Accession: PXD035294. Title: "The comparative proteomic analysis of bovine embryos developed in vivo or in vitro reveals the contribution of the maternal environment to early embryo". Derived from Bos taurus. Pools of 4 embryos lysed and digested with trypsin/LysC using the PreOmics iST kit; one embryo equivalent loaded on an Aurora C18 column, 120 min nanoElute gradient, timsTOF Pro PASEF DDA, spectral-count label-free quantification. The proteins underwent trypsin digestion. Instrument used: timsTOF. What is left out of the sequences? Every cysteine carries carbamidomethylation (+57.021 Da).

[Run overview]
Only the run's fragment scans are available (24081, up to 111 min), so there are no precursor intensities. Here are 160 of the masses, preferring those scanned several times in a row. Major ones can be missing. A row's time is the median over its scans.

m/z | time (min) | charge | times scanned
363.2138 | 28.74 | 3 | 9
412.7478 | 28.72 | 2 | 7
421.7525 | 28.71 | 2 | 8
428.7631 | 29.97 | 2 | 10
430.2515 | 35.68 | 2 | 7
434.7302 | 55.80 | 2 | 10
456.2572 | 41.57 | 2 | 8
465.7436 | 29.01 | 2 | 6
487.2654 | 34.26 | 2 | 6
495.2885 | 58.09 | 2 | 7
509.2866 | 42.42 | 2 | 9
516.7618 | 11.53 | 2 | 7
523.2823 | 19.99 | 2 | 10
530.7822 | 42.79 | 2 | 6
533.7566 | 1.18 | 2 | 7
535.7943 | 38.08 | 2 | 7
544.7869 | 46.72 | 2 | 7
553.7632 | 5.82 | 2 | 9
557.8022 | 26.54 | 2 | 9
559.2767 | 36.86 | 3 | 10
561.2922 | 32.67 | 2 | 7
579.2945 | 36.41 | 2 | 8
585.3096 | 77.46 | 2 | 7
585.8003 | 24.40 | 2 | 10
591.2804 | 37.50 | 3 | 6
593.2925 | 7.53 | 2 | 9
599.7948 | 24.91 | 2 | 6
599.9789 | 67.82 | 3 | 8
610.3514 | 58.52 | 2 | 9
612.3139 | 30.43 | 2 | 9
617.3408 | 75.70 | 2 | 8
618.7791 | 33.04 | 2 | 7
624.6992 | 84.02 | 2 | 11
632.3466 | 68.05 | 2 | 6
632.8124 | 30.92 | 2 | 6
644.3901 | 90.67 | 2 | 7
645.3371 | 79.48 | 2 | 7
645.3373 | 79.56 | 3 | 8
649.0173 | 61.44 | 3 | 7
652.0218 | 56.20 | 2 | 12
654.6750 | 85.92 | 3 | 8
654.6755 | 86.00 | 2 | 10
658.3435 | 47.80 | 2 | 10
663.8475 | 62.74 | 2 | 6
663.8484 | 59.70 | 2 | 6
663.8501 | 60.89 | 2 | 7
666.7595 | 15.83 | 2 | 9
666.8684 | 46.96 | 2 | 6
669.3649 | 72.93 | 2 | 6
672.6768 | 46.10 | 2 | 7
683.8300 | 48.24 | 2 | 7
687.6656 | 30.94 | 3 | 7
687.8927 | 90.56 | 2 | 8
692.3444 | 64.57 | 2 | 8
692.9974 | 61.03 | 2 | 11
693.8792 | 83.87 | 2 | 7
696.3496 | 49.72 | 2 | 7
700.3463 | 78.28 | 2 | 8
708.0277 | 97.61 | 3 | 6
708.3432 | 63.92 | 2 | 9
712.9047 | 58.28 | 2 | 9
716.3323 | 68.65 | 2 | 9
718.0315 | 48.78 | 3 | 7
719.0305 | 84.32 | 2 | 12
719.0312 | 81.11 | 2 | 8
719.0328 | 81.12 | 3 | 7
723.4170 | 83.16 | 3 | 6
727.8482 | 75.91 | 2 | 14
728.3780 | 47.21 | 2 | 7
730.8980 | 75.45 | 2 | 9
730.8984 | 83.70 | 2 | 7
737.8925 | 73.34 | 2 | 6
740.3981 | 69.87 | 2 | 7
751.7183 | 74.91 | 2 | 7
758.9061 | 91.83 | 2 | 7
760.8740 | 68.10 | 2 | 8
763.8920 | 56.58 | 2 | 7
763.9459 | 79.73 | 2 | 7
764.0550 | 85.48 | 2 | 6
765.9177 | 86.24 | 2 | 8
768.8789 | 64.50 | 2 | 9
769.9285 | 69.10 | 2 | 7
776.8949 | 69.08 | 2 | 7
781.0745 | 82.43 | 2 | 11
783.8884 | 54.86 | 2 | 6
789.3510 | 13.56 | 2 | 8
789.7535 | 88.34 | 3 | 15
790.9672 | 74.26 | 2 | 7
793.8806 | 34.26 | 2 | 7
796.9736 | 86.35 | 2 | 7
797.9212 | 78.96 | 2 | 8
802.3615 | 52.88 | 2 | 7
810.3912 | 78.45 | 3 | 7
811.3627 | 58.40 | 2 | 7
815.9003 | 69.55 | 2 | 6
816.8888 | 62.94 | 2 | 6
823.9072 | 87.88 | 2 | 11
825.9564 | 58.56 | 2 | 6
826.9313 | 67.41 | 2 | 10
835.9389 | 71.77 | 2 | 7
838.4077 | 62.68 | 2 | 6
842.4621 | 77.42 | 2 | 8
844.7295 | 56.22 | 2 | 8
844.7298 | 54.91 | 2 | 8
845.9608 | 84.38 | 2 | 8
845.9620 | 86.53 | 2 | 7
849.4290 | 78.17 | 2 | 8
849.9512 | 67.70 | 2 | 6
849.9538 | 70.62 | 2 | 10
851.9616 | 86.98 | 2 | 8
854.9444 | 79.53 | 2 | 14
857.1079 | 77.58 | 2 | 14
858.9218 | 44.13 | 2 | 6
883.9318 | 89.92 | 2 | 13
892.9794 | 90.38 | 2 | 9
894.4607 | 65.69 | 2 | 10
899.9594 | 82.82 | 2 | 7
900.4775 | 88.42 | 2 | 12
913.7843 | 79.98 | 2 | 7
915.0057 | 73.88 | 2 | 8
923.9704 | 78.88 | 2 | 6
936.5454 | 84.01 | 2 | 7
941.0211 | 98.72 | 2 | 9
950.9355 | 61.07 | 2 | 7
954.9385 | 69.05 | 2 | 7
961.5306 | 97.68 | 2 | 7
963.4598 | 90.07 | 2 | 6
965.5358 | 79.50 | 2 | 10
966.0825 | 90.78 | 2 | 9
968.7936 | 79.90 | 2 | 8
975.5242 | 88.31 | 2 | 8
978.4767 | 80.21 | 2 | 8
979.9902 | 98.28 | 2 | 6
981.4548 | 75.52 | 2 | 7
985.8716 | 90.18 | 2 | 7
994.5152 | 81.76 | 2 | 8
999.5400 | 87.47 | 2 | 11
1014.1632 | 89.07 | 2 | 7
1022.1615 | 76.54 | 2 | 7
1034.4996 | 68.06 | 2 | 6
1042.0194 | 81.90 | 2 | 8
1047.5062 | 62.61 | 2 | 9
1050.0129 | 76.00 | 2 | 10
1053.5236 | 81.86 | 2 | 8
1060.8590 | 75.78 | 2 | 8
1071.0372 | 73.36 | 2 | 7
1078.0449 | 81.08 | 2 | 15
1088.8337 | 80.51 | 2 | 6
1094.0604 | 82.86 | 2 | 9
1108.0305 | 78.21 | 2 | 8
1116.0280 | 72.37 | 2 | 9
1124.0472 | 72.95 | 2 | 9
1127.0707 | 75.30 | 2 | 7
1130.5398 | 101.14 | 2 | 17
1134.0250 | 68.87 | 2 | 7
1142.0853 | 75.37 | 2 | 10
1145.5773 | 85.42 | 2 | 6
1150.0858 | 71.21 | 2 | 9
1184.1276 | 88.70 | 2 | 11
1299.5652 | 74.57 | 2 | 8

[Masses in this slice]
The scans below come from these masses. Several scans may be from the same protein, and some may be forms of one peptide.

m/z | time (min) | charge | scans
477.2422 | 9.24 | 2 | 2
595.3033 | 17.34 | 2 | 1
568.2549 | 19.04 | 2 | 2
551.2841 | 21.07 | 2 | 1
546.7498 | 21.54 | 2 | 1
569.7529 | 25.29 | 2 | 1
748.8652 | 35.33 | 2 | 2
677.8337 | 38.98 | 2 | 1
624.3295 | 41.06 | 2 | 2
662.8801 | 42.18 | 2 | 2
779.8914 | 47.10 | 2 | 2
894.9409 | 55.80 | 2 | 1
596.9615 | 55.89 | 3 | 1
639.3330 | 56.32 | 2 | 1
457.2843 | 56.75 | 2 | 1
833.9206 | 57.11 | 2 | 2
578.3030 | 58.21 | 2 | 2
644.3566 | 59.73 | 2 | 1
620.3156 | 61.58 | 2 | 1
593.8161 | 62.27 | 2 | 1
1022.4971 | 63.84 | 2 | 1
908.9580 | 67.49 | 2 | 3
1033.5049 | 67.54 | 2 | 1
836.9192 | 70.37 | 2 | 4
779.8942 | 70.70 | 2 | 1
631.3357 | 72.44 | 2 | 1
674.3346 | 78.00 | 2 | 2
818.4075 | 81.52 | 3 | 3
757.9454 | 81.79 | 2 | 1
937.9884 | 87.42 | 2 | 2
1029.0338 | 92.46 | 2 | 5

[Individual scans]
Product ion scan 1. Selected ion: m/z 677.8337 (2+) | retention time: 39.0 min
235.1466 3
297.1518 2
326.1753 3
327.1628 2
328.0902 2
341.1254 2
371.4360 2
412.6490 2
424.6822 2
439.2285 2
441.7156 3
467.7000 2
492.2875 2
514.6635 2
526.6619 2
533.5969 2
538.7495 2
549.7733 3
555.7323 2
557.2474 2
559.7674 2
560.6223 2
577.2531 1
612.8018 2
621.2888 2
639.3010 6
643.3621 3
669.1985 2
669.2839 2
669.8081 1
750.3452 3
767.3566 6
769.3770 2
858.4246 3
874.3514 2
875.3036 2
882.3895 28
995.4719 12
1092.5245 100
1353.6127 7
Putative peptide: YVPLDQEAYTR
Probability correct: 99%
Other contenders: nothing close
Source protein: Arachidonate--CoA ligase (SLC27A4, Q0VCQ2)
Peaks accounted for:
- 439.23: y3 +YTR
- 639.30: y5 +EA
- 767.36: y6 +Q
- 882.39: y7 +D
- 995.47: y8 +L
- 1092.52: y9 +P
- 621.29: y5-H2O
- 750.35: y6-NH3
- 235.15: a2

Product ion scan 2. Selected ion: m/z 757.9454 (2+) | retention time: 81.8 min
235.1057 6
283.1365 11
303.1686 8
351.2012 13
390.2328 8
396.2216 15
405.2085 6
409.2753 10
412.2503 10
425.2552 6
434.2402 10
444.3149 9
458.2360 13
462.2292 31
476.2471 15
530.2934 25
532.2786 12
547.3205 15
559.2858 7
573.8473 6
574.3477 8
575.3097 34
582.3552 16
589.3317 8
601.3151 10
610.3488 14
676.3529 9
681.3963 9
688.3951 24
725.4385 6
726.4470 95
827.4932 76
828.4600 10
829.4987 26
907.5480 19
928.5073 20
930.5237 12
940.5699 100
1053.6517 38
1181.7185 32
Putative peptide: YAVQLLTPANLLAK
Probability correct: 99%
Other contenders: nothing close
Source protein: RuvB-like helicase (RUVBL1, A0AAA9S0V6)
Peaks accounted for:
- 444.31: y4
- 726.45: y7 +PAN
- 827.49: y8 +T
- 940.57: y9 +L
- 1053.65: y10 +L
- 1181.72: y11 +Q
- 235.11: b2 +YA
- 462.23: b4 +VQ
- 575.31: b5 +L
- 688.40: b6 +L
- 582.36: y11-H2O++
- 547.32: a5
- 283.14: internal-PAN
- 396.22: internal-PANL
- 412.25: internal-AVQL

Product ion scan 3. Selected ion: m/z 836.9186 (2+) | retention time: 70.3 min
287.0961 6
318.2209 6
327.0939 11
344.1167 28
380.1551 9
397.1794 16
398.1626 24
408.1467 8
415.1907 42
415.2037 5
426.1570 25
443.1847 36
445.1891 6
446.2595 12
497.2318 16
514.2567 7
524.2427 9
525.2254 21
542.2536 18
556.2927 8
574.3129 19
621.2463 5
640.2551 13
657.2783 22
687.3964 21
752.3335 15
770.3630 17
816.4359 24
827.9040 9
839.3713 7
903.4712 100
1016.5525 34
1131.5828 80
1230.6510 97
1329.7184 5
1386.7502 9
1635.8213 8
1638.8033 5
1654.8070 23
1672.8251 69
Putative peptide: NGDGVVDISELQEGLK
Probability correct: 99%
Other contenders: nothing close
Source protein: Mitochondrial adenyl nucleotide antiporter SLC25A24 (SLC25A24, A5PJZ1)
Peaks accounted for:
- 446.26: y4
- 574.31: y5 +Q
- 687.40: y6 +L
- 816.44: y7 +E
- 903.47: y8 +S
- 1016.55: y9 +I
- 1131.58: y10 +D
- 1230.65: y11 +V
- 1329.72: y12 +V
- 1386.75: y13 +G
- 287.10: b3 +NGD
- 344.12: b4 +G
- 443.18: b5 +V
- 542.25: b6 +V
- 657.28: b7 +D
- 770.36: b8 +I
- 327.09: b4-NH3
- 426.16: b5-NH3
- 524.24: b6-H2O
- 525.23: b6-NH3
- 640.26: b7-NH3
- 839.37: b9-H2O
- 415.19: a5
- 514.26: a6
- 827.90: p-H2O++
- 1672.83: p
- 445.19: internal-DISE

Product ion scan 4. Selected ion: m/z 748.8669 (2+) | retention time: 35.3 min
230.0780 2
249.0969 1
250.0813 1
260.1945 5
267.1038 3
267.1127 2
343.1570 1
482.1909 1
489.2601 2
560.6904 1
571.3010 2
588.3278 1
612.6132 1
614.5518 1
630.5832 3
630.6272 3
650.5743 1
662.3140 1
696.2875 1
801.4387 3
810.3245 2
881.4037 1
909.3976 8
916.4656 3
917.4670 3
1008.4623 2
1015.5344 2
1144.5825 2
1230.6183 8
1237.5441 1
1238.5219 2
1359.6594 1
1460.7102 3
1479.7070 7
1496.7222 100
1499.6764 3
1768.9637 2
Putative peptide: HESQVDNVVNDLK
Probability correct: 99%
Other contenders: nothing close
Source protein: Receptor expression-enhancing protein 5 (REEP5, Q29RM3)
Peaks accounted for:
- 260.19: y2 +LK
- 489.26: y4 +ND
- 588.33: y5 +V
- 801.44: y7 +NV
- 916.47: y8 +D
- 1015.53: y9 +V
- 1230.62: y11 +SQ
- 1359.66: y12 +E
- 267.10: b2 +HE
- 482.19: b4 +SQ
- 696.29: b6 +VD
- 810.32: b7 +N
- 909.40: b8 +V
- 1008.46: b9 +V
- 1237.54: b11 +ND
- 571.30: y5-NH3
- 249.10: b2-H2O
- 881.40: a8
- 1496.72: p
- 343.16: internal-QVD
- 917.47: y8 isotope

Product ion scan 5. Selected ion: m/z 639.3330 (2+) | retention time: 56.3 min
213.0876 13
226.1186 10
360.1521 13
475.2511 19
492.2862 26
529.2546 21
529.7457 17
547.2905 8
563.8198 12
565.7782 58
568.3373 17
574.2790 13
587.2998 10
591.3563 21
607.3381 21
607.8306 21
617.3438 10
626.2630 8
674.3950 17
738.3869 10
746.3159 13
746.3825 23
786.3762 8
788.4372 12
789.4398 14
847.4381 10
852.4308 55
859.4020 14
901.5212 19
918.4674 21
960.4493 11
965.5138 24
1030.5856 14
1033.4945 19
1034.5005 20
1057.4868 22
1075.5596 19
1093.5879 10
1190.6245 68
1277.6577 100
Putative peptide: SPQLNM(+15.99)VGLFR
Probability correct: 99%
Other contenders: nothing close
Source protein: Mitochondrial adenyl nucleotide antiporter SLC25A24 (SLC25A24, A5PJZ1)
Peaks accounted for:
- 492.29: y4
- 591.36: y5 +V
- 738.39: y6 +M(+15.99)
- 852.43: y7 +N
- 965.51: y8 +L
- 547.29: y9++ +Q
- 1190.62: y10 +P
- 786.38: b7
- 674.40: y6-CH4SO
- 788.44: y7-CH4SO
- 901.52: y8-CH4SO
- 587.30: y10-NH3++
- 1277.66: p
Probably co-isolated: FPDATEDELLK/2 at m/z 639.31, with b3 360.15, y5 617.34, y6 746.38, y7 847.44, y8 918.47, y9 1033.49

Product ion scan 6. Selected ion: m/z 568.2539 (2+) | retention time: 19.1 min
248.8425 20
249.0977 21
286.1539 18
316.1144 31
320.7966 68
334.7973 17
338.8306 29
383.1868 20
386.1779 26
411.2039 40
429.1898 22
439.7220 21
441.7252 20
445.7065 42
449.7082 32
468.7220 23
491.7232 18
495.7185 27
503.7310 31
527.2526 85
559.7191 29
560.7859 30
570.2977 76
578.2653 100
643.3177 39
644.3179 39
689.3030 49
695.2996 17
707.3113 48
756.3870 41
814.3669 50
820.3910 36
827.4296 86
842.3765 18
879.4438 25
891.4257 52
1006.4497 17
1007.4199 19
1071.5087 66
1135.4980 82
Putative peptide: EDAIEHFM(+15.99)K
Probability correct: 99%
Other contenders: nothing close
Source protein: Poly [ADP-ribose] polymerase 1 (PARP1, P18493)
Peaks accounted for:
- 578.27: y4
- 707.31: y5 +E
- 820.39: y6 +I
- 891.43: y7 +A
- 1006.45: y8 +D
- 503.73: y8++
- 316.11: b3 +EDA
- 429.19: b4 +I
- 695.30: b6 +EH
- 842.38: b7 +F
- 689.30: y5-H2O
- 827.43: y7-CH4SO
- 814.37: a7
- 1135.50: p
- 527.25: internal-IEHF

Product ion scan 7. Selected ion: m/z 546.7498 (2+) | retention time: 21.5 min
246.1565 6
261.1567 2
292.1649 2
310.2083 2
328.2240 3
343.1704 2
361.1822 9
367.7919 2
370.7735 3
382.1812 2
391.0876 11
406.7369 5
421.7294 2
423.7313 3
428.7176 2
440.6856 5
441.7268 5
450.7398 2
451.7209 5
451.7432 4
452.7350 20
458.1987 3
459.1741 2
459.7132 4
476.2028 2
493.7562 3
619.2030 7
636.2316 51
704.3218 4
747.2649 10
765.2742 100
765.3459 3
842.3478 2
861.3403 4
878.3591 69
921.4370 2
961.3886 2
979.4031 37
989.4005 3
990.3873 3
Putative peptide: LTIECN(+0.98)DAR
Probability correct: 99%
Other contenders: nothing close
Source protein: NACHT domain-containing protein (LOC100301263, G3N2C1)
Peaks accounted for:
- 246.16: y2 +AR
- 361.18: y3 +D
- 476.20: y4 +N(+0.98)
- 636.23: y5 +C
- 765.27: y6 +E
- 878.36: y7 +I
- 979.40: y8 +T
- 328.22: b3 +LTI
- 343.17: y3-H2O
- 458.20: y4-H2O
- 459.17: y4-NH3
- 619.20: y5-NH3
- 747.26: y6-H2O
- 861.34: y7-NH3
- 961.39: y8-H2O
- 310.21: b3-H2O
- 391.09: internal-CN(+0.98)D

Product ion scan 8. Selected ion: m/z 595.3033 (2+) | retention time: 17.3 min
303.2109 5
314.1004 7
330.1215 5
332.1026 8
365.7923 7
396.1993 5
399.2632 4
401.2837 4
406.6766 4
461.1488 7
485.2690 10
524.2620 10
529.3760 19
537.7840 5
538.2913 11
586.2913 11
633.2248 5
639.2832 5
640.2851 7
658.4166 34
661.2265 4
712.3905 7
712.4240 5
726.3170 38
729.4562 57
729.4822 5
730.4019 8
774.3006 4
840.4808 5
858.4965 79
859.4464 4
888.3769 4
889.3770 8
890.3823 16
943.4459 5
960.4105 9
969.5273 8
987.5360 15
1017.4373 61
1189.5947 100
Putative peptide: DSEEAEIIRK
Probability correct: 99%
Other contenders: nothing close
Source protein: Poly [ADP-ribose] polymerase 1 (PARP1, P18493)
Peaks accounted for:
- 303.21: y2 +RK
- 529.38: y4 +II
- 658.42: y5 +E
- 729.46: y6 +A
- 858.50: y7 +E
- 987.54: y8 +E
- 537.78: y9++ +S
- 332.10: b3 +DSE
- 461.15: b4 +E
- 661.23: b6 +AE
- 774.30: b7 +I
- 399.26: y3-NH3
- 712.42: y6-NH3
- 840.48: y7-H2O
- 969.53: y8-H2O
- 485.27: y8-H2O++
- 314.10: b3-H2O
- 633.22: a6
- 586.29: p-H2O++
- 1189.59: p

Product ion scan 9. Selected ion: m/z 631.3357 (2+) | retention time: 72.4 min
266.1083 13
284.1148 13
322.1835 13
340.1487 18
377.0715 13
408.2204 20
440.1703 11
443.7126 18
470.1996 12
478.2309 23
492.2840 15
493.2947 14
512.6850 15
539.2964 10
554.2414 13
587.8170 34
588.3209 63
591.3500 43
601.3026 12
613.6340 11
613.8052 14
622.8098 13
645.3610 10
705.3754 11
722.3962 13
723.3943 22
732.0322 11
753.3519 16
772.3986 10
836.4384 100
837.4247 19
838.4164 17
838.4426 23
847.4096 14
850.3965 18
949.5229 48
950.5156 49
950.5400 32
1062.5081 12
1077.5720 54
Against scan 5, this peptide measures about 15.99 Da lighter. Recurring here: that scan's y4 and y5. Shifted by that mass, divided by the ion's charge: scan 5's y6 to 722.40, y7 to 836.44, y8 to 949.52, y9++ to 539.30.
Putative peptide: SPQLNMVGLFR
Probability correct: 99%
Other contenders: nothing close
Source protein: Mitochondrial adenyl nucleotide antiporter SLC25A24 (SLC25A24, A5PJZ1)
Peaks accounted for:
- 322.18: y2 +FR
- 492.28: y4 +GL
- 591.35: y5 +V
- 722.40: y6 +M
- 836.44: y7 +N
- 949.52: y8 +L
- 1077.57: y9 +Q
- 539.30: y9++
- 587.82: y10++ +P
- 705.38: y6-NH3
- 408.22: b4-H2O
- 753.35: b7-NH3
- 622.81: p-NH3++

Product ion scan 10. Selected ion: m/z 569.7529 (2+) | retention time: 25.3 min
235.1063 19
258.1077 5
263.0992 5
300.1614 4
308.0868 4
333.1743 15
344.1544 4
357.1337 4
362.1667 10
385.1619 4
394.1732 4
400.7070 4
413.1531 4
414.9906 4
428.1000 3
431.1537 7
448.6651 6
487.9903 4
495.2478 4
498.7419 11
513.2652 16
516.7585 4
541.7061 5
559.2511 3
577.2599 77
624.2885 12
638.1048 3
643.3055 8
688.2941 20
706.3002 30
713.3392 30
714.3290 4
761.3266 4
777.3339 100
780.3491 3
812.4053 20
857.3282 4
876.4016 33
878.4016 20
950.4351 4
Putative peptide: not identified

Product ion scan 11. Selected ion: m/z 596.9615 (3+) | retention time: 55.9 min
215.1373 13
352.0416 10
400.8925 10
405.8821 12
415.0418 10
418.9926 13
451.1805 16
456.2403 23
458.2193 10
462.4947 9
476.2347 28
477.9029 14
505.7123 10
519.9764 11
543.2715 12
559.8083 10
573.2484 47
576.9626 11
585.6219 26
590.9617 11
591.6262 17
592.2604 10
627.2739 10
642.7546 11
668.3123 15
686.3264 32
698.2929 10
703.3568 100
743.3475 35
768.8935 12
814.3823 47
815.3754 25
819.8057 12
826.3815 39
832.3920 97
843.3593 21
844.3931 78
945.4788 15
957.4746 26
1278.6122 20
Putative peptide: KVDDDLGTIENLEEAK
Probability correct: 99%
Other contenders: nothing close
Source protein: Myosin-10 (MYH10, Q27991)
Peaks accounted for:
- 476.23: y4
- 703.36: y6 +NL
- 832.39: y7 +E
- 945.48: y8 +I
- 458.22: b4
- 573.25: b5 +D
- 686.33: b6 +L
- 743.35: b7 +G
- 844.39: b8 +T
- 957.47: b9 +I
- 814.38: y7-H2O
- 815.38: y7-NH3
- 543.27: y10-H2O++
- 668.31: b6-H2O
- 826.38: b8-H2O
- 590.96: p-H2O+++
- 215.14: internal-TI

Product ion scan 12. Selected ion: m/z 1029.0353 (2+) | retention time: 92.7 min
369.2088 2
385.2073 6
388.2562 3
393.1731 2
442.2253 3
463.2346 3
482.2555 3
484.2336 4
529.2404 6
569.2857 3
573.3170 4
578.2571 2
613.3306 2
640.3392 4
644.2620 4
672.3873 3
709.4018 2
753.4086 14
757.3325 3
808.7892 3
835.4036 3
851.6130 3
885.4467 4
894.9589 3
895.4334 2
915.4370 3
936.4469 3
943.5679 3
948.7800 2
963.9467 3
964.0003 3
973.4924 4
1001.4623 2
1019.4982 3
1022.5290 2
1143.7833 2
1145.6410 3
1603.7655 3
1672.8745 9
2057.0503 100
Putative peptide: LGVDPSALCPFLDGNILQK
Probability correct: 90%
Other contenders: nothing close
Source protein: NACHT domain-containing protein (LOC100301263, G3N2C1)
Peaks accounted for:
- 388.26: y3 +LQK
- 1672.87: y15
- 385.21: b4
- 482.26: b5 +P
- 569.29: b6 +S
- 640.34: b7 +A
- 753.41: b8 +L
- 885.45: y16-H2O++
- 964.00: y18-NH3++
- 895.43: b9-H2O
- 529.24: internal-PSALC

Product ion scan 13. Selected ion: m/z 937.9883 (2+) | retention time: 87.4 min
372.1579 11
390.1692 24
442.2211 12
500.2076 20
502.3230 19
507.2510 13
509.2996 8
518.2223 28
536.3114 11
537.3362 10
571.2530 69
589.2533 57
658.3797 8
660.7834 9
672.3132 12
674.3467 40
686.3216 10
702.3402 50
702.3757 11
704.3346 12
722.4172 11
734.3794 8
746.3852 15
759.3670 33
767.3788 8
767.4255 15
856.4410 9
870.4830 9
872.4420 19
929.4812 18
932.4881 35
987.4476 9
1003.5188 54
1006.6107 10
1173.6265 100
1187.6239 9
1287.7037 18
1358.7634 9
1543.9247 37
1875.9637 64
Putative peptide: EM(+15.99)LQALGLASVDELIEK
Probability correct: 99%
Other contenders: nothing close
Source protein: Glycine cleavage system P protein (GLDC, E1BJQ1)
Peaks accounted for:
- 502.32: y4
- 746.39: y6 +DE
- 932.49: y8 +SV
- 1003.52: y9 +A
- 1173.63: y11 +GL
- 390.17: b3 +EM(+15.99)L
- 518.22: b4 +Q
- 589.25: b5 +A
- 702.34: b6 +L
- 759.37: b7 +G
- 872.44: b8 +L
- 372.16: b3-H2O
- 500.21: b4-H2O
- 571.25: b5-H2O
- 674.35: a6
- 929.48: p-NH3++

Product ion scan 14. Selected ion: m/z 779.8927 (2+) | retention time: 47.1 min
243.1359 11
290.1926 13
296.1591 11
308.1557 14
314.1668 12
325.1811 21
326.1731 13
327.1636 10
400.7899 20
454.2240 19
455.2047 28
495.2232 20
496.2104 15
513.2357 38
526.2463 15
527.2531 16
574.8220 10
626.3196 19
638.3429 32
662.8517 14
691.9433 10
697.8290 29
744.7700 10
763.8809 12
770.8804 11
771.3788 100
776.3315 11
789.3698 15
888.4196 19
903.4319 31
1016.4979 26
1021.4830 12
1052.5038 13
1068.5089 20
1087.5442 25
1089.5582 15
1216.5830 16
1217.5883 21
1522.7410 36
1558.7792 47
Putative peptide: QTLEALNYLHDNK
Probability correct: 99%
Other contenders: nothing close
Source protein: non-specific serine/threonine protein kinase (SLK, G3X696)
Peaks accounted for:
- 513.24: y4
- 626.32: y5 +L
- 903.43: y7 +NY
- 1016.50: y8 +L
- 1087.54: y9 +A
- 1216.58: y10 +E
- 495.22: y4-H2O
- 496.21: y4-NH3
- 325.18: b3-H2O
- 454.22: b4-H2O
- 455.20: b4-NH3
- 526.25: b5-NH3
- 638.34: b6-H2O
- 697.83: b12-H2O++
- 770.88: p-H2O++
- 771.38: p-NH3++
- 1558.78: p
- 296.16: internal-LEA-H2O
- 314.17: internal-LEA
- 1217.59: y10 isotope

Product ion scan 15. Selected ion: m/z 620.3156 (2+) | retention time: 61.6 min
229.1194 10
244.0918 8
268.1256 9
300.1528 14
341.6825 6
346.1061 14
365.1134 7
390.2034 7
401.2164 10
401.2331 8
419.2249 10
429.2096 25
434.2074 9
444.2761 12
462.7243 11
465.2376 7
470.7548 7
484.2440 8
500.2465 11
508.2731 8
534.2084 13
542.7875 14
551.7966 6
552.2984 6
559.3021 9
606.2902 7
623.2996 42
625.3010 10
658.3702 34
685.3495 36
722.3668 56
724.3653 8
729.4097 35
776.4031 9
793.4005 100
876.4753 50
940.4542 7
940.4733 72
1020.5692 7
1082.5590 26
Putative peptide: EGIFAVDTM(+15.99)LK
Probability correct: 99%
Other contenders: nothing close
Source protein: E3 ubiquitin-protein ligase TRIP12 (TRIP12, E1B7Q7)
Peaks accounted for:
- 508.27: y4
- 623.30: y5 +D
- 722.37: y6 +V
- 793.40: y7 +A
- 940.47: y8 +F
- 300.15: b3 +EGI
- 390.20: y3-NH3
- 444.28: y4-CH4SO
- 559.30: y5-CH4SO
- 658.37: y6-CH4SO
- 729.41: y7-CH4SO
- 876.48: y8-CH4SO
- 429.21: b4-H2O
- 500.25: b5-H2O

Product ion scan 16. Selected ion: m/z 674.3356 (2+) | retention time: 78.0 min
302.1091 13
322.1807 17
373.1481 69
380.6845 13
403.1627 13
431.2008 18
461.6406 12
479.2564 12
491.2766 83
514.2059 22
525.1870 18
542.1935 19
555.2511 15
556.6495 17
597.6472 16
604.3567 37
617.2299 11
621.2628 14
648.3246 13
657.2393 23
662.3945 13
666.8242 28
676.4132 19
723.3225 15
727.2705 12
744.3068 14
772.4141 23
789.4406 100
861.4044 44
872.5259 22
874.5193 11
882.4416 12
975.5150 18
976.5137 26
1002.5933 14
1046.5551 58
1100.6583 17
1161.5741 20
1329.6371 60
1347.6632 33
Putative peptide: WDAWNALGSLSK
Probability correct: 99%
Other contenders: nothing close
Source protein: Enoyl-CoA delta isomerase 2 (ECI2, A0AAA9TZC7)
Peaks accounted for:
- 491.28: y5
- 604.36: y6 +L
- 789.44: y8 +NA
- 975.52: y9 +W
- 1046.56: y10 +A
- 1161.57: y11 +D
- 302.11: b2 +WD
- 373.15: b3 +A
- 744.31: b6 +WNA
- 772.41: y8-NH3
- 479.26: y9-H2O++
- 727.27: b6-NH3
- 1347.66: p

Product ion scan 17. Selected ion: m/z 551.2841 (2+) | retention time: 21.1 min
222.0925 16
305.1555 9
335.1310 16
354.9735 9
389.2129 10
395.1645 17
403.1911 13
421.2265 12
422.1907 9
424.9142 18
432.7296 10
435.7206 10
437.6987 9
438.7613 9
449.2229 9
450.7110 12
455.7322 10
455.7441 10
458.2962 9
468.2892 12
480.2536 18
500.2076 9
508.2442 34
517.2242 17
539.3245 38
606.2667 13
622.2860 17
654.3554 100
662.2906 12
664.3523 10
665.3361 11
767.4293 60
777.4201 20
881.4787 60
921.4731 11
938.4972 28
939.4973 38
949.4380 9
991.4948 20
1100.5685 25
Putative peptide: YGNIDAAHLK
Probability correct: 99%
Other contenders: nothing close
Source protein: Glycine cleavage system P protein (GLDC, E1BJQ1)
Peaks accounted for:
- 468.29: y4
- 539.32: y5 +A
- 654.36: y6 +D
- 767.43: y7 +I
- 881.48: y8 +N
- 938.50: y9 +G
- 335.13: b3 +YGN
- 432.73: y8-NH3++
- 921.47: y9-NH3
- 395.16: internal-DAAH

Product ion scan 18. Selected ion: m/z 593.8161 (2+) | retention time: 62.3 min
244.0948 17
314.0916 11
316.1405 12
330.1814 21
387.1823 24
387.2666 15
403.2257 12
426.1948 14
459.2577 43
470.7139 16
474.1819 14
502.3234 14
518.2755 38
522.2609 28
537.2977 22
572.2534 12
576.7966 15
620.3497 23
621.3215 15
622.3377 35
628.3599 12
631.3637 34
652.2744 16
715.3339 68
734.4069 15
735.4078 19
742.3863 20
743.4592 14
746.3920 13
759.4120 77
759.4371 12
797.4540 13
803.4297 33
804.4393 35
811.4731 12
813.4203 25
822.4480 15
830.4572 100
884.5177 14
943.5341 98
Putative peptide: DQLAQLLEEK
Probability correct: 99%
Other contenders: nothing close
Source protein: Centromere-associated protein E (CENPE, E1BG49)
Peaks accounted for:
- 518.28: y4
- 631.36: y5 +L
- 759.44: y6 +Q
- 830.46: y7 +A
- 943.53: y8 +L
- 244.09: b2 +DQ
- 387.18: y3-H2O
- 742.39: y6-NH3
- 813.42: y7-NH3

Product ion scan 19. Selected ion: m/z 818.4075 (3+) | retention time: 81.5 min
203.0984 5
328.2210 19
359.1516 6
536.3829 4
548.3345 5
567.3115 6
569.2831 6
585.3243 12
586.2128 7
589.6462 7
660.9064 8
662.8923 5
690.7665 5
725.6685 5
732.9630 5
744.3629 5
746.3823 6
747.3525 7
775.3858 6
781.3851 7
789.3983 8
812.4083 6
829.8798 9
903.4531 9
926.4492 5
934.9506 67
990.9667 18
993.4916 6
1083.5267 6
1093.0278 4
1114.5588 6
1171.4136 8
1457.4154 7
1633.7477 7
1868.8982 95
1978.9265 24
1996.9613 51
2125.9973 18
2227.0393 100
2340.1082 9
Putative peptide: LLTEQPLFIEM(+15.99)EGFLEEDRK
Probability correct: 90%
Other contenders: nothing close
Source protein: NACHT domain-containing protein (LOC100301263, G3N2C1)
Peaks accounted for:
- 789.40: y6
- 993.49: y8 +GF
- 829.88: y13++
- 1868.90: y15 +PL
- 934.95: y15++
- 1996.96: y16 +Q
- 2126.00: y17 +E
- 2227.04: y18 +T
- 2340.11: y19 +L
- 328.22: b3 +LLT
- 585.32: b5 +EQ
- 747.35: y12-H2O++
- 926.45: y15-NH3++
- 1978.93: y16-H2O
- 567.31: b5-H2O
- 812.41: p-H2O+++
- 359.15: internal-TEQ

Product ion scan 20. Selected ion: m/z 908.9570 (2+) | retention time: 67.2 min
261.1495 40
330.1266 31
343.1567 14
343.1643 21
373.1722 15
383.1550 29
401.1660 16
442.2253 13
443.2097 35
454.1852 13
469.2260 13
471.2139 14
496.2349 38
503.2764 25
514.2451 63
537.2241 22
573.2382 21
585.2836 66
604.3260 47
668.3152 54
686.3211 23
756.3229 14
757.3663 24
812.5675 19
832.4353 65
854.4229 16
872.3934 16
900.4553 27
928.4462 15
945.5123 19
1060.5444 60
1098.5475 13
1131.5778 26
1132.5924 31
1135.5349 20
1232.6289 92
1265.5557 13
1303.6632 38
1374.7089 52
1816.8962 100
Putative peptide: ALEEAATADLDITEINK
Probability correct: 99%
Other contenders: nothing close
Source protein: Borealin (CDCA8, A4IFM5)
Peaks accounted for:
- 503.28: y4
- 604.33: y5 +T
- 832.44: y7 +DI
- 945.51: y8 +L
- 1060.54: y9 +D
- 1131.58: y10 +A
- 1232.63: y11 +T
- 1303.66: y12 +A
- 1374.71: y13 +A
- 443.21: b4
- 514.25: b5 +A
- 585.28: b6 +A
- 757.37: b8 +TA
- 872.39: b9 +D
- 496.23: b5-H2O
- 668.32: b7-H2O
- 1816.90: p
- 330.13: internal-EEA
- 401.17: internal-EEAA

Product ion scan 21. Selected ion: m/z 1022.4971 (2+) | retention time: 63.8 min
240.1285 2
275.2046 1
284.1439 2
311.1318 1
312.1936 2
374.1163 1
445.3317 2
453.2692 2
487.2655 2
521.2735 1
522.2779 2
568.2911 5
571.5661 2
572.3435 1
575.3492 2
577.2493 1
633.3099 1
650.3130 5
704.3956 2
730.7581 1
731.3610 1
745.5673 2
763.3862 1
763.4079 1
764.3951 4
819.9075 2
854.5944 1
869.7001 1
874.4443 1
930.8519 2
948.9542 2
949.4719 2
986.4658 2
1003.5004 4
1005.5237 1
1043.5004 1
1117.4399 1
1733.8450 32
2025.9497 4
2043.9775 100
Putative peptide: FYPLEIDYGQDEEAVKK
Probability correct: 90%
Other contenders: nothing close
Source protein: Poly [ADP-ribose] polymerase 1 (PARP1, P18493)
Peaks accounted for:
- 275.20: y2 +KK
- 1003.50: y9
- 1733.85: y15
- 948.95: y16++ +Y
- 311.13: b2 +FY
- 521.27: b4 +PL
- 650.31: b5 +E
- 763.41: b6 +I
- 986.47: y9-NH3
- 2043.98: p
- 374.12: internal-DEE
- 453.27: internal-PLEI
- 568.29: internal-PLEID

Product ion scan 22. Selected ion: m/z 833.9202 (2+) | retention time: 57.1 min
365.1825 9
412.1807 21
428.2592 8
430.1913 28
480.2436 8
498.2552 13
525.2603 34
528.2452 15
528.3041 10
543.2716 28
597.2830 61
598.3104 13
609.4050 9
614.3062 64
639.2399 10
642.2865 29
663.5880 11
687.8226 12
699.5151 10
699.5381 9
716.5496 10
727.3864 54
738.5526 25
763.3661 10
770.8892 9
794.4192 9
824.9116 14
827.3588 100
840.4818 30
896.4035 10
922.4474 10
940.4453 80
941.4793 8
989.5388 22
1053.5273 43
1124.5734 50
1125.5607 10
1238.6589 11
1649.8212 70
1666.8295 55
Putative peptide: QATEIAILNANYM(+15.99)AK
Probability correct: 99%
Other contenders: nothing close
Source protein: Glycine cleavage system P protein (GLDC, E1BJQ1)
Peaks accounted for:
- 365.18: y3 +M(+15.99)AK
- 528.25: y4 +Y
- 642.29: y5 +N
- 827.36: y7 +NA
- 940.45: y8 +L
- 1053.53: y9 +I
- 1124.57: y10 +A
- 430.19: b4
- 543.27: b5 +I
- 614.31: b6 +A
- 727.39: b7 +I
- 840.48: b8 +L
- 763.37: y7-CH4SO
- 989.54: y9-CH4SO
- 412.18: b4-H2O
- 525.26: b5-H2O
- 597.28: b6-NH3
- 824.91: p-H2O++
- 1666.83: p

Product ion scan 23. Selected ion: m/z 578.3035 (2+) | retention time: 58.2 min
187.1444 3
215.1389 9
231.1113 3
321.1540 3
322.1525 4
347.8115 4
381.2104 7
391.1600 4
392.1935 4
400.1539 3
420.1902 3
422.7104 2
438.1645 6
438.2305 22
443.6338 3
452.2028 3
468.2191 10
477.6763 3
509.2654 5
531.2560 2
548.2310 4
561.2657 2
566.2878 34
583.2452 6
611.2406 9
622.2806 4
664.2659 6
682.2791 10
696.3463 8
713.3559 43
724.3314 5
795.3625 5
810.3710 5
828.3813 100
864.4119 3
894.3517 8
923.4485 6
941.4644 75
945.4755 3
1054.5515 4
Putative peptide: TLIDFGAGYAK
Probability correct: 99%
Other contenders: nothing close
Source protein: Poly [ADP-ribose] polymerase 1 (PARP1, P18493)
Peaks accounted for:
- 381.21: y3 +YAK
- 438.23: y4 +G
- 509.27: y5 +A
- 566.29: y6 +G
- 713.36: y7 +F
- 828.38: y8 +D
- 941.46: y9 +I
- 1054.55: y10 +L
- 215.14: b2 +TL
- 810.37: y8-H2O
- 923.45: y9-H2O
- 187.14: a2
- 391.16: internal-DFGA

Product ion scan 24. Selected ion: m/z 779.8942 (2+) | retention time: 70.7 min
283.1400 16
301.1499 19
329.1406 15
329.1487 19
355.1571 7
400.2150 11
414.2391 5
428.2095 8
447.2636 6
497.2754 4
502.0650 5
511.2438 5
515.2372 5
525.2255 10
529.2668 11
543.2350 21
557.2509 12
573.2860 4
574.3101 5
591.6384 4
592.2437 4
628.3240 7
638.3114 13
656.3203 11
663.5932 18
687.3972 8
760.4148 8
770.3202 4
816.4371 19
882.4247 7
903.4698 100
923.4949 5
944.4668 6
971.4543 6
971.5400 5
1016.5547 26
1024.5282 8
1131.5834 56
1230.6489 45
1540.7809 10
Against scan 3, the neutral mass is about 114.05 Da lighter. Recurring here: scan 3's y5, y6, y7, y8, y9, y10 and y11. Shifted by that mass: that scan's b5 to 329.14 (b4 here), b6 to 428.21 (b5 here), b7 to 543.24 (b6 here), b8 to 656.32 (b7 here).
Putative peptide: GDGVVDISELQEGLK
Probability correct: 99%
Other contenders: nothing close
Source protein: Mitochondrial adenyl nucleotide antiporter SLC25A24 (SLC25A24, A5PJZ1)
Peaks accounted for:
- 574.31: y5
- 687.40: y6 +L
- 816.44: y7 +E
- 903.47: y8 +S
- 1016.55: y9 +I
- 1131.58: y10 +D
- 1230.65: y11 +V
- 329.14: b4
- 428.21: b5 +V
- 543.24: b6 +D
- 656.32: b7 +I
- 400.22: y7-NH3++
- 525.23: b6-H2O
- 638.31: b7-H2O
- 301.15: a4
- 515.24: a6
- 628.32: a7

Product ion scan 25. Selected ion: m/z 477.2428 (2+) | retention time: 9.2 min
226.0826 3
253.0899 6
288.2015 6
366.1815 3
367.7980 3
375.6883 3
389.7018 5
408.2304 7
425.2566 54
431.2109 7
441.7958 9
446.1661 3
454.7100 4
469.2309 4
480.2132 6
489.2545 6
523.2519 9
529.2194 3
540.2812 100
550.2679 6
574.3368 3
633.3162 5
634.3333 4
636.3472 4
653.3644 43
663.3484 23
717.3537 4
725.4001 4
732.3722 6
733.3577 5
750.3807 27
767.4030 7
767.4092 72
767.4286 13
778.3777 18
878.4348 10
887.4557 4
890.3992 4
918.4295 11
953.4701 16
Putative peptide: GENLDHLR
Probability correct: 99%
Other contenders: nothing close
Source protein: Vesicle-associated membrane protein 8 (VAMP8, Q3T0Y8)
Peaks accounted for:
- 288.20: y2 +LR
- 425.26: y3 +H
- 540.28: y4 +D
- 653.36: y5 +L
- 767.41: y6 +N
- 529.22: b5
- 408.23: y3-NH3
- 523.25: y4-NH3
- 636.35: y5-NH3
- 750.38: y6-NH3
- 375.69: y6-NH3++
- 878.43: y7-H2O
- 953.47: p
- 253.09: internal-DH
- 480.21: internal-NLDH

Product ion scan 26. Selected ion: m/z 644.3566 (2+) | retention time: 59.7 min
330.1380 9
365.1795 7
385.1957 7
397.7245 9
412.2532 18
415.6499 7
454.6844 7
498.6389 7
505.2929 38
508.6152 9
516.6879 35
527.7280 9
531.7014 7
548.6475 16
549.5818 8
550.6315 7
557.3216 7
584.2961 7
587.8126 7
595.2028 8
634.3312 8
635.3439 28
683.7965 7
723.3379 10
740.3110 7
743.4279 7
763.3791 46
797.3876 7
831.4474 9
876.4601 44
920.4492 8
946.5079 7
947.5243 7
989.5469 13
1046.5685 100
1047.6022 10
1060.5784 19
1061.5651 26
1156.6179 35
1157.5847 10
Putative peptide: IQGLLEEIGSTK
Probability correct: 99%
Other contenders: nothing close
Source protein: Centromere-associated protein E (CENPE, E1BG49)
Peaks accounted for:
- 505.29: y5
- 634.33: y6 +E
- 763.38: y7 +E
- 876.46: y8 +L
- 989.55: y9 +L
- 1046.57: y10 +G
- 587.81: y11++ +Q
- 412.25: b4
- 1156.62: y11-H2O
- 1157.58: y11-NH3
- 635.34: p-H2O++

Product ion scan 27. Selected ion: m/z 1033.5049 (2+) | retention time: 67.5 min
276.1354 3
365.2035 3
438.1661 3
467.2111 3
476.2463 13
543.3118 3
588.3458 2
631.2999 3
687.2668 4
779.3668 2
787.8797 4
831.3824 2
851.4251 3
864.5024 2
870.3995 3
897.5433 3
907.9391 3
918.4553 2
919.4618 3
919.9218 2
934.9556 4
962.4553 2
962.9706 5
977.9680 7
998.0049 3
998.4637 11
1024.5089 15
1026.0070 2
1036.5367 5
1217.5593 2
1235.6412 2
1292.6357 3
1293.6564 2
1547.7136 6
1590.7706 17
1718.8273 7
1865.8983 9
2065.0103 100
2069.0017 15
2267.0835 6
Putative peptide: ISFQPNSGAQGEYAGLASIR
Probability correct: 90%
Other contenders: nothing close
Source protein: Glycine cleavage system P protein (GLDC, E1BJQ1)
Peaks accounted for:
- 1036.54: y10
- 1235.64: y12 +AQ
- 1292.64: y13 +G
- 1590.77: y16 +PNS
- 1718.83: y17 +Q
- 1865.90: y18 +F
- 476.25: b4
- 831.38: b8
- 1024.51: p-H2O++

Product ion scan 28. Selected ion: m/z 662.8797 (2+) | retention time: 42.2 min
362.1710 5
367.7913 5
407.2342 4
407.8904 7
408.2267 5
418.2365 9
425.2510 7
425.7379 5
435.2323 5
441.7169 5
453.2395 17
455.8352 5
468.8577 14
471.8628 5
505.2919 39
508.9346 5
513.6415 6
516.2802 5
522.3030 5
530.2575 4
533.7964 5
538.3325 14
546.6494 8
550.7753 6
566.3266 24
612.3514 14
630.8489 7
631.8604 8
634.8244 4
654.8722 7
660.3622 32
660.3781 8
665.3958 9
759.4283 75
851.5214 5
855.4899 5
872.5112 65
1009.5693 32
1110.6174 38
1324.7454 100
Putative peptide: TLTHLVLEGSVR
Probability correct: 99%
Other contenders: nothing close
Source protein: NACHT domain-containing protein (LOC100301263, G3N2C1)
Peaks accounted for:
- 418.24: y4
- 660.36: y6 +LE
- 759.43: y7 +V
- 872.51: y8 +L
- 1009.57: y9 +H
- 505.29: y9++
- 1110.62: y10 +T
- 612.35: y11++ +L
- 453.24: b4
- 566.33: b5 +L
- 665.40: b6 +V
- 530.26: y5-NH3
- 855.49: y8-NH3
- 435.23: b4-H2O
- 538.33: a5
- 1324.75: p

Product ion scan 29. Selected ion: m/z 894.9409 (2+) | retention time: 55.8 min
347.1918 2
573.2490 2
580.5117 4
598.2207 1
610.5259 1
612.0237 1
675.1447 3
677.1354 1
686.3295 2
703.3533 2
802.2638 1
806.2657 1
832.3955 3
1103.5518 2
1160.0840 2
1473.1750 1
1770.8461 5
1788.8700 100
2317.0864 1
The same neutral mass as scan 11, in a different charge state and at about the same time. Recurring here: that scan's b5, b6, y6 and y7.
Putative peptide: KVDDDLGTIENLEEAK
Probability correct: 90%
Other contenders: nothing close
Source protein: Myosin-10 (MYH10, Q27991)
Peaks accounted for:
- 347.19: y3 +EAK
- 703.35: y6 +NLE
- 832.40: y7 +E
- 1103.55: y10 +GTI
- 573.25: b5
- 686.33: b6 +L
- 1788.87: p

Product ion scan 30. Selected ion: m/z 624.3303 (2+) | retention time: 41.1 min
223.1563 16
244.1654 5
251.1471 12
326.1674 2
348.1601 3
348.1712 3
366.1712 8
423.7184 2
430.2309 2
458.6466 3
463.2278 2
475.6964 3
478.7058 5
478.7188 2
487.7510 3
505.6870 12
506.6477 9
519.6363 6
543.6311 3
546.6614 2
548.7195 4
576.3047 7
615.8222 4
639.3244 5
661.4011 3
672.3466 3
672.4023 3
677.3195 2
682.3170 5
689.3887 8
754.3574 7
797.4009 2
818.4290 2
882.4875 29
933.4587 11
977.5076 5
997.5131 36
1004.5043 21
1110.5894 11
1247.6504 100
Putative peptide: HLDPLLEDAPK
Probability correct: 99%
Other contenders: nothing close
Source protein: Arachidonate--CoA ligase (SLC27A4, Q0VCQ2)
Peaks accounted for:
- 244.17: y2 +PK
- 430.23: y4 +DA
- 672.35: y6 +LE
- 882.49: y8 +PL
- 997.51: y9 +D
- 1110.59: y10 +L
- 251.15: b2 +HL
- 366.17: b3 +D
- 463.23: b4 +P
- 576.30: b5 +L
- 689.39: b6 +L
- 818.43: b7 +E
- 933.46: b8 +D
- 1004.50: b9 +A
- 348.17: b3-H2O
- 223.16: a2
- 615.82: p-NH3++
- 1247.65: p
- 326.17: internal-LDP
- 639.32: internal-PLLEDA

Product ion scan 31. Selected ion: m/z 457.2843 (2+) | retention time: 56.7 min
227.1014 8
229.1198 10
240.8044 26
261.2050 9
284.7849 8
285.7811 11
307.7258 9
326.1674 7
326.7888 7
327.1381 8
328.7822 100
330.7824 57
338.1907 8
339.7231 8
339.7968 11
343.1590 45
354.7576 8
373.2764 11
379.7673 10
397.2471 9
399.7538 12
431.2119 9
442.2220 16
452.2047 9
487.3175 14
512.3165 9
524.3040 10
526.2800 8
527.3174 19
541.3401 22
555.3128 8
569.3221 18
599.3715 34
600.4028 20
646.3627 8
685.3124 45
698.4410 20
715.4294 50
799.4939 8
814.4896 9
Putative peptide: VVDLNLLK
Probability correct: 90%
Other contenders: nothing close
Source protein: Platelet-derived growth factor C (PDGFC, A0AAA9TR33)
Peaks accounted for:
- 373.28: y3 +LLK
- 487.32: y4 +N
- 600.40: y5 +L
- 715.43: y6 +D
- 814.49: y7 +V

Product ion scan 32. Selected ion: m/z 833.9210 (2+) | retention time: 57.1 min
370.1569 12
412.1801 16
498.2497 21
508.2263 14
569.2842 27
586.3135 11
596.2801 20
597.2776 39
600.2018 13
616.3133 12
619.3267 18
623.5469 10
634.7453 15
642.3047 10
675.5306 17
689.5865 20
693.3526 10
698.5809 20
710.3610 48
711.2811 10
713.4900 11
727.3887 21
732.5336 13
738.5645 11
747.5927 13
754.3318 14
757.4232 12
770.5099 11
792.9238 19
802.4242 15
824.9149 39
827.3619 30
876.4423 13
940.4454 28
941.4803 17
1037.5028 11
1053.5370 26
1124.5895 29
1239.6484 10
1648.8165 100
Same precursor as scan 22 and at about the same time. Recurring here: that scan's b7, y7, y8 and y9.
Putative peptide: QATEIAILNANYM(+15.99)AK
Probability correct: 90%
Other contenders: nothing close
Source protein: Glycine cleavage system P protein (GLDC, E1BJQ1)
Peaks accounted for:
- 827.36: y7
- 940.45: y8 +L
- 1053.54: y9 +I
- 619.33: y11++ +IA
- 727.39: b7
- 876.44: y8-CH4SO
- 412.18: b4-H2O
- 597.28: b6-NH3
- 710.36: b7-NH3
- 824.91: p-H2O++

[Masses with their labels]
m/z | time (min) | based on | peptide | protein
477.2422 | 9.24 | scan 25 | GENLDHLR | VAMP8
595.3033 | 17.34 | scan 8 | DSEEAEIIRK | PARP1
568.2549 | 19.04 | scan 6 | EDAIEHFM(+15.99)K | PARP1
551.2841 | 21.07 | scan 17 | YGNIDAAHLK | GLDC
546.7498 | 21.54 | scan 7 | LTIECN(+0.98)DAR | NACHT domain-containing protein (G3N2C1)
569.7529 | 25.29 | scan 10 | not assigned | -
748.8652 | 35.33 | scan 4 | HESQVDNVVNDLK | REEP5
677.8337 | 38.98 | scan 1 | YVPLDQEAYTR | SLC27A4
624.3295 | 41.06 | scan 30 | HLDPLLEDAPK | SLC27A4
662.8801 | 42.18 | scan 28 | TLTHLVLEGSVR | NACHT domain-containing protein (G3N2C1)
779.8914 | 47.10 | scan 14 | QTLEALNYLHDNK | SLK
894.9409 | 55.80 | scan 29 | KVDDDLGTIENLEEAK | MYH10
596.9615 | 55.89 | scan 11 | KVDDDLGTIENLEEAK | MYH10
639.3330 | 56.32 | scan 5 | SPQLNM(+15.99)VGLFR | SLC25A24
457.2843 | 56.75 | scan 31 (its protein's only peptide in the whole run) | VVDLNLLK | PDGFC (rests on one peptide)
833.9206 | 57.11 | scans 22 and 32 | QATEIAILNANYM(+15.99)AK | GLDC
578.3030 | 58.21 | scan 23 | TLIDFGAGYAK | PARP1
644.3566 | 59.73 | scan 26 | IQGLLEEIGSTK | CENPE
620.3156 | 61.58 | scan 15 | EGIFAVDTM(+15.99)LK | TRIP12
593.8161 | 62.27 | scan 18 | DQLAQLLEEK | CENPE
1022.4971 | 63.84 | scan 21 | FYPLEIDYGQDEEAVKK | PARP1
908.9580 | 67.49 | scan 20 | ALEEAATADLDITEINK | CDCA8
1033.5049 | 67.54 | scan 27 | ISFQPNSGAQGEYAGLASIR | GLDC
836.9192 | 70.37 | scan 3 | NGDGVVDISELQEGLK | SLC25A24
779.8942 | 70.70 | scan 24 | GDGVVDISELQEGLK | SLC25A24
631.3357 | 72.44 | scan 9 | SPQLNMVGLFR | SLC25A24
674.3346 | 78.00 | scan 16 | WDAWNALGSLSK | ECI2
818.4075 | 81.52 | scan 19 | LLTEQPLFIEM(+15.99)EGFLEEDRK | NACHT domain-containing protein (G3N2C1)
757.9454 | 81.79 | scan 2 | YAVQLLTPANLLAK | RUVBL1
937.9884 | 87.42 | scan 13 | EM(+15.99)LQALGLASVDELIEK | GLDC
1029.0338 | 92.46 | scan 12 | LGVDPSALCPFLDGNILQK | NACHT domain-containing protein (G3N2C1)

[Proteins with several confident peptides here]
- Scans 1 and 30: 2 peptides of Arachidonate--CoA ligase (SLC27A4, Q0VCQ2). These scans cover residues 217-227 and 625-635 of its 643 residues.
- Scans 3, 5, 9 and 24: 3 peptides of Mitochondrial adenyl nucleotide antiporter SLC25A24 (SLC25A24, A5PJZ1). These scans cover residues 34-49 and 422-432 of its 477 residues.
- Scans 6, 8, 21 and 23: 4 peptides of Poly [ADP-ribose] polymerase 1 (PARP1, P18493). These scans cover residues 112-122, 610-618, 640-656 and 809-818 of its 1016 residues.
- Scans 7, 12, 19 and 28: 4 peptides of NACHT domain-containing protein (LOC100301263, G3N2C1). These scans cover residues 212-231, 345-363, 632-643 and 918-926 of its 937 residues.
- Scans 13, 17, 22, 27 and 32: 4 peptides of Glycine cleavage system P protein (GLDC, E1BJQ1). These scans cover residues 77-93, 611-630, 673-682 and 828-842 of its 1020 residues.
- Scans 18 and 26: 2 peptides of Centromere-associated protein E (CENPE, E1BG49). These scans cover residues 423-432 and 839-850 of its 2640 residues.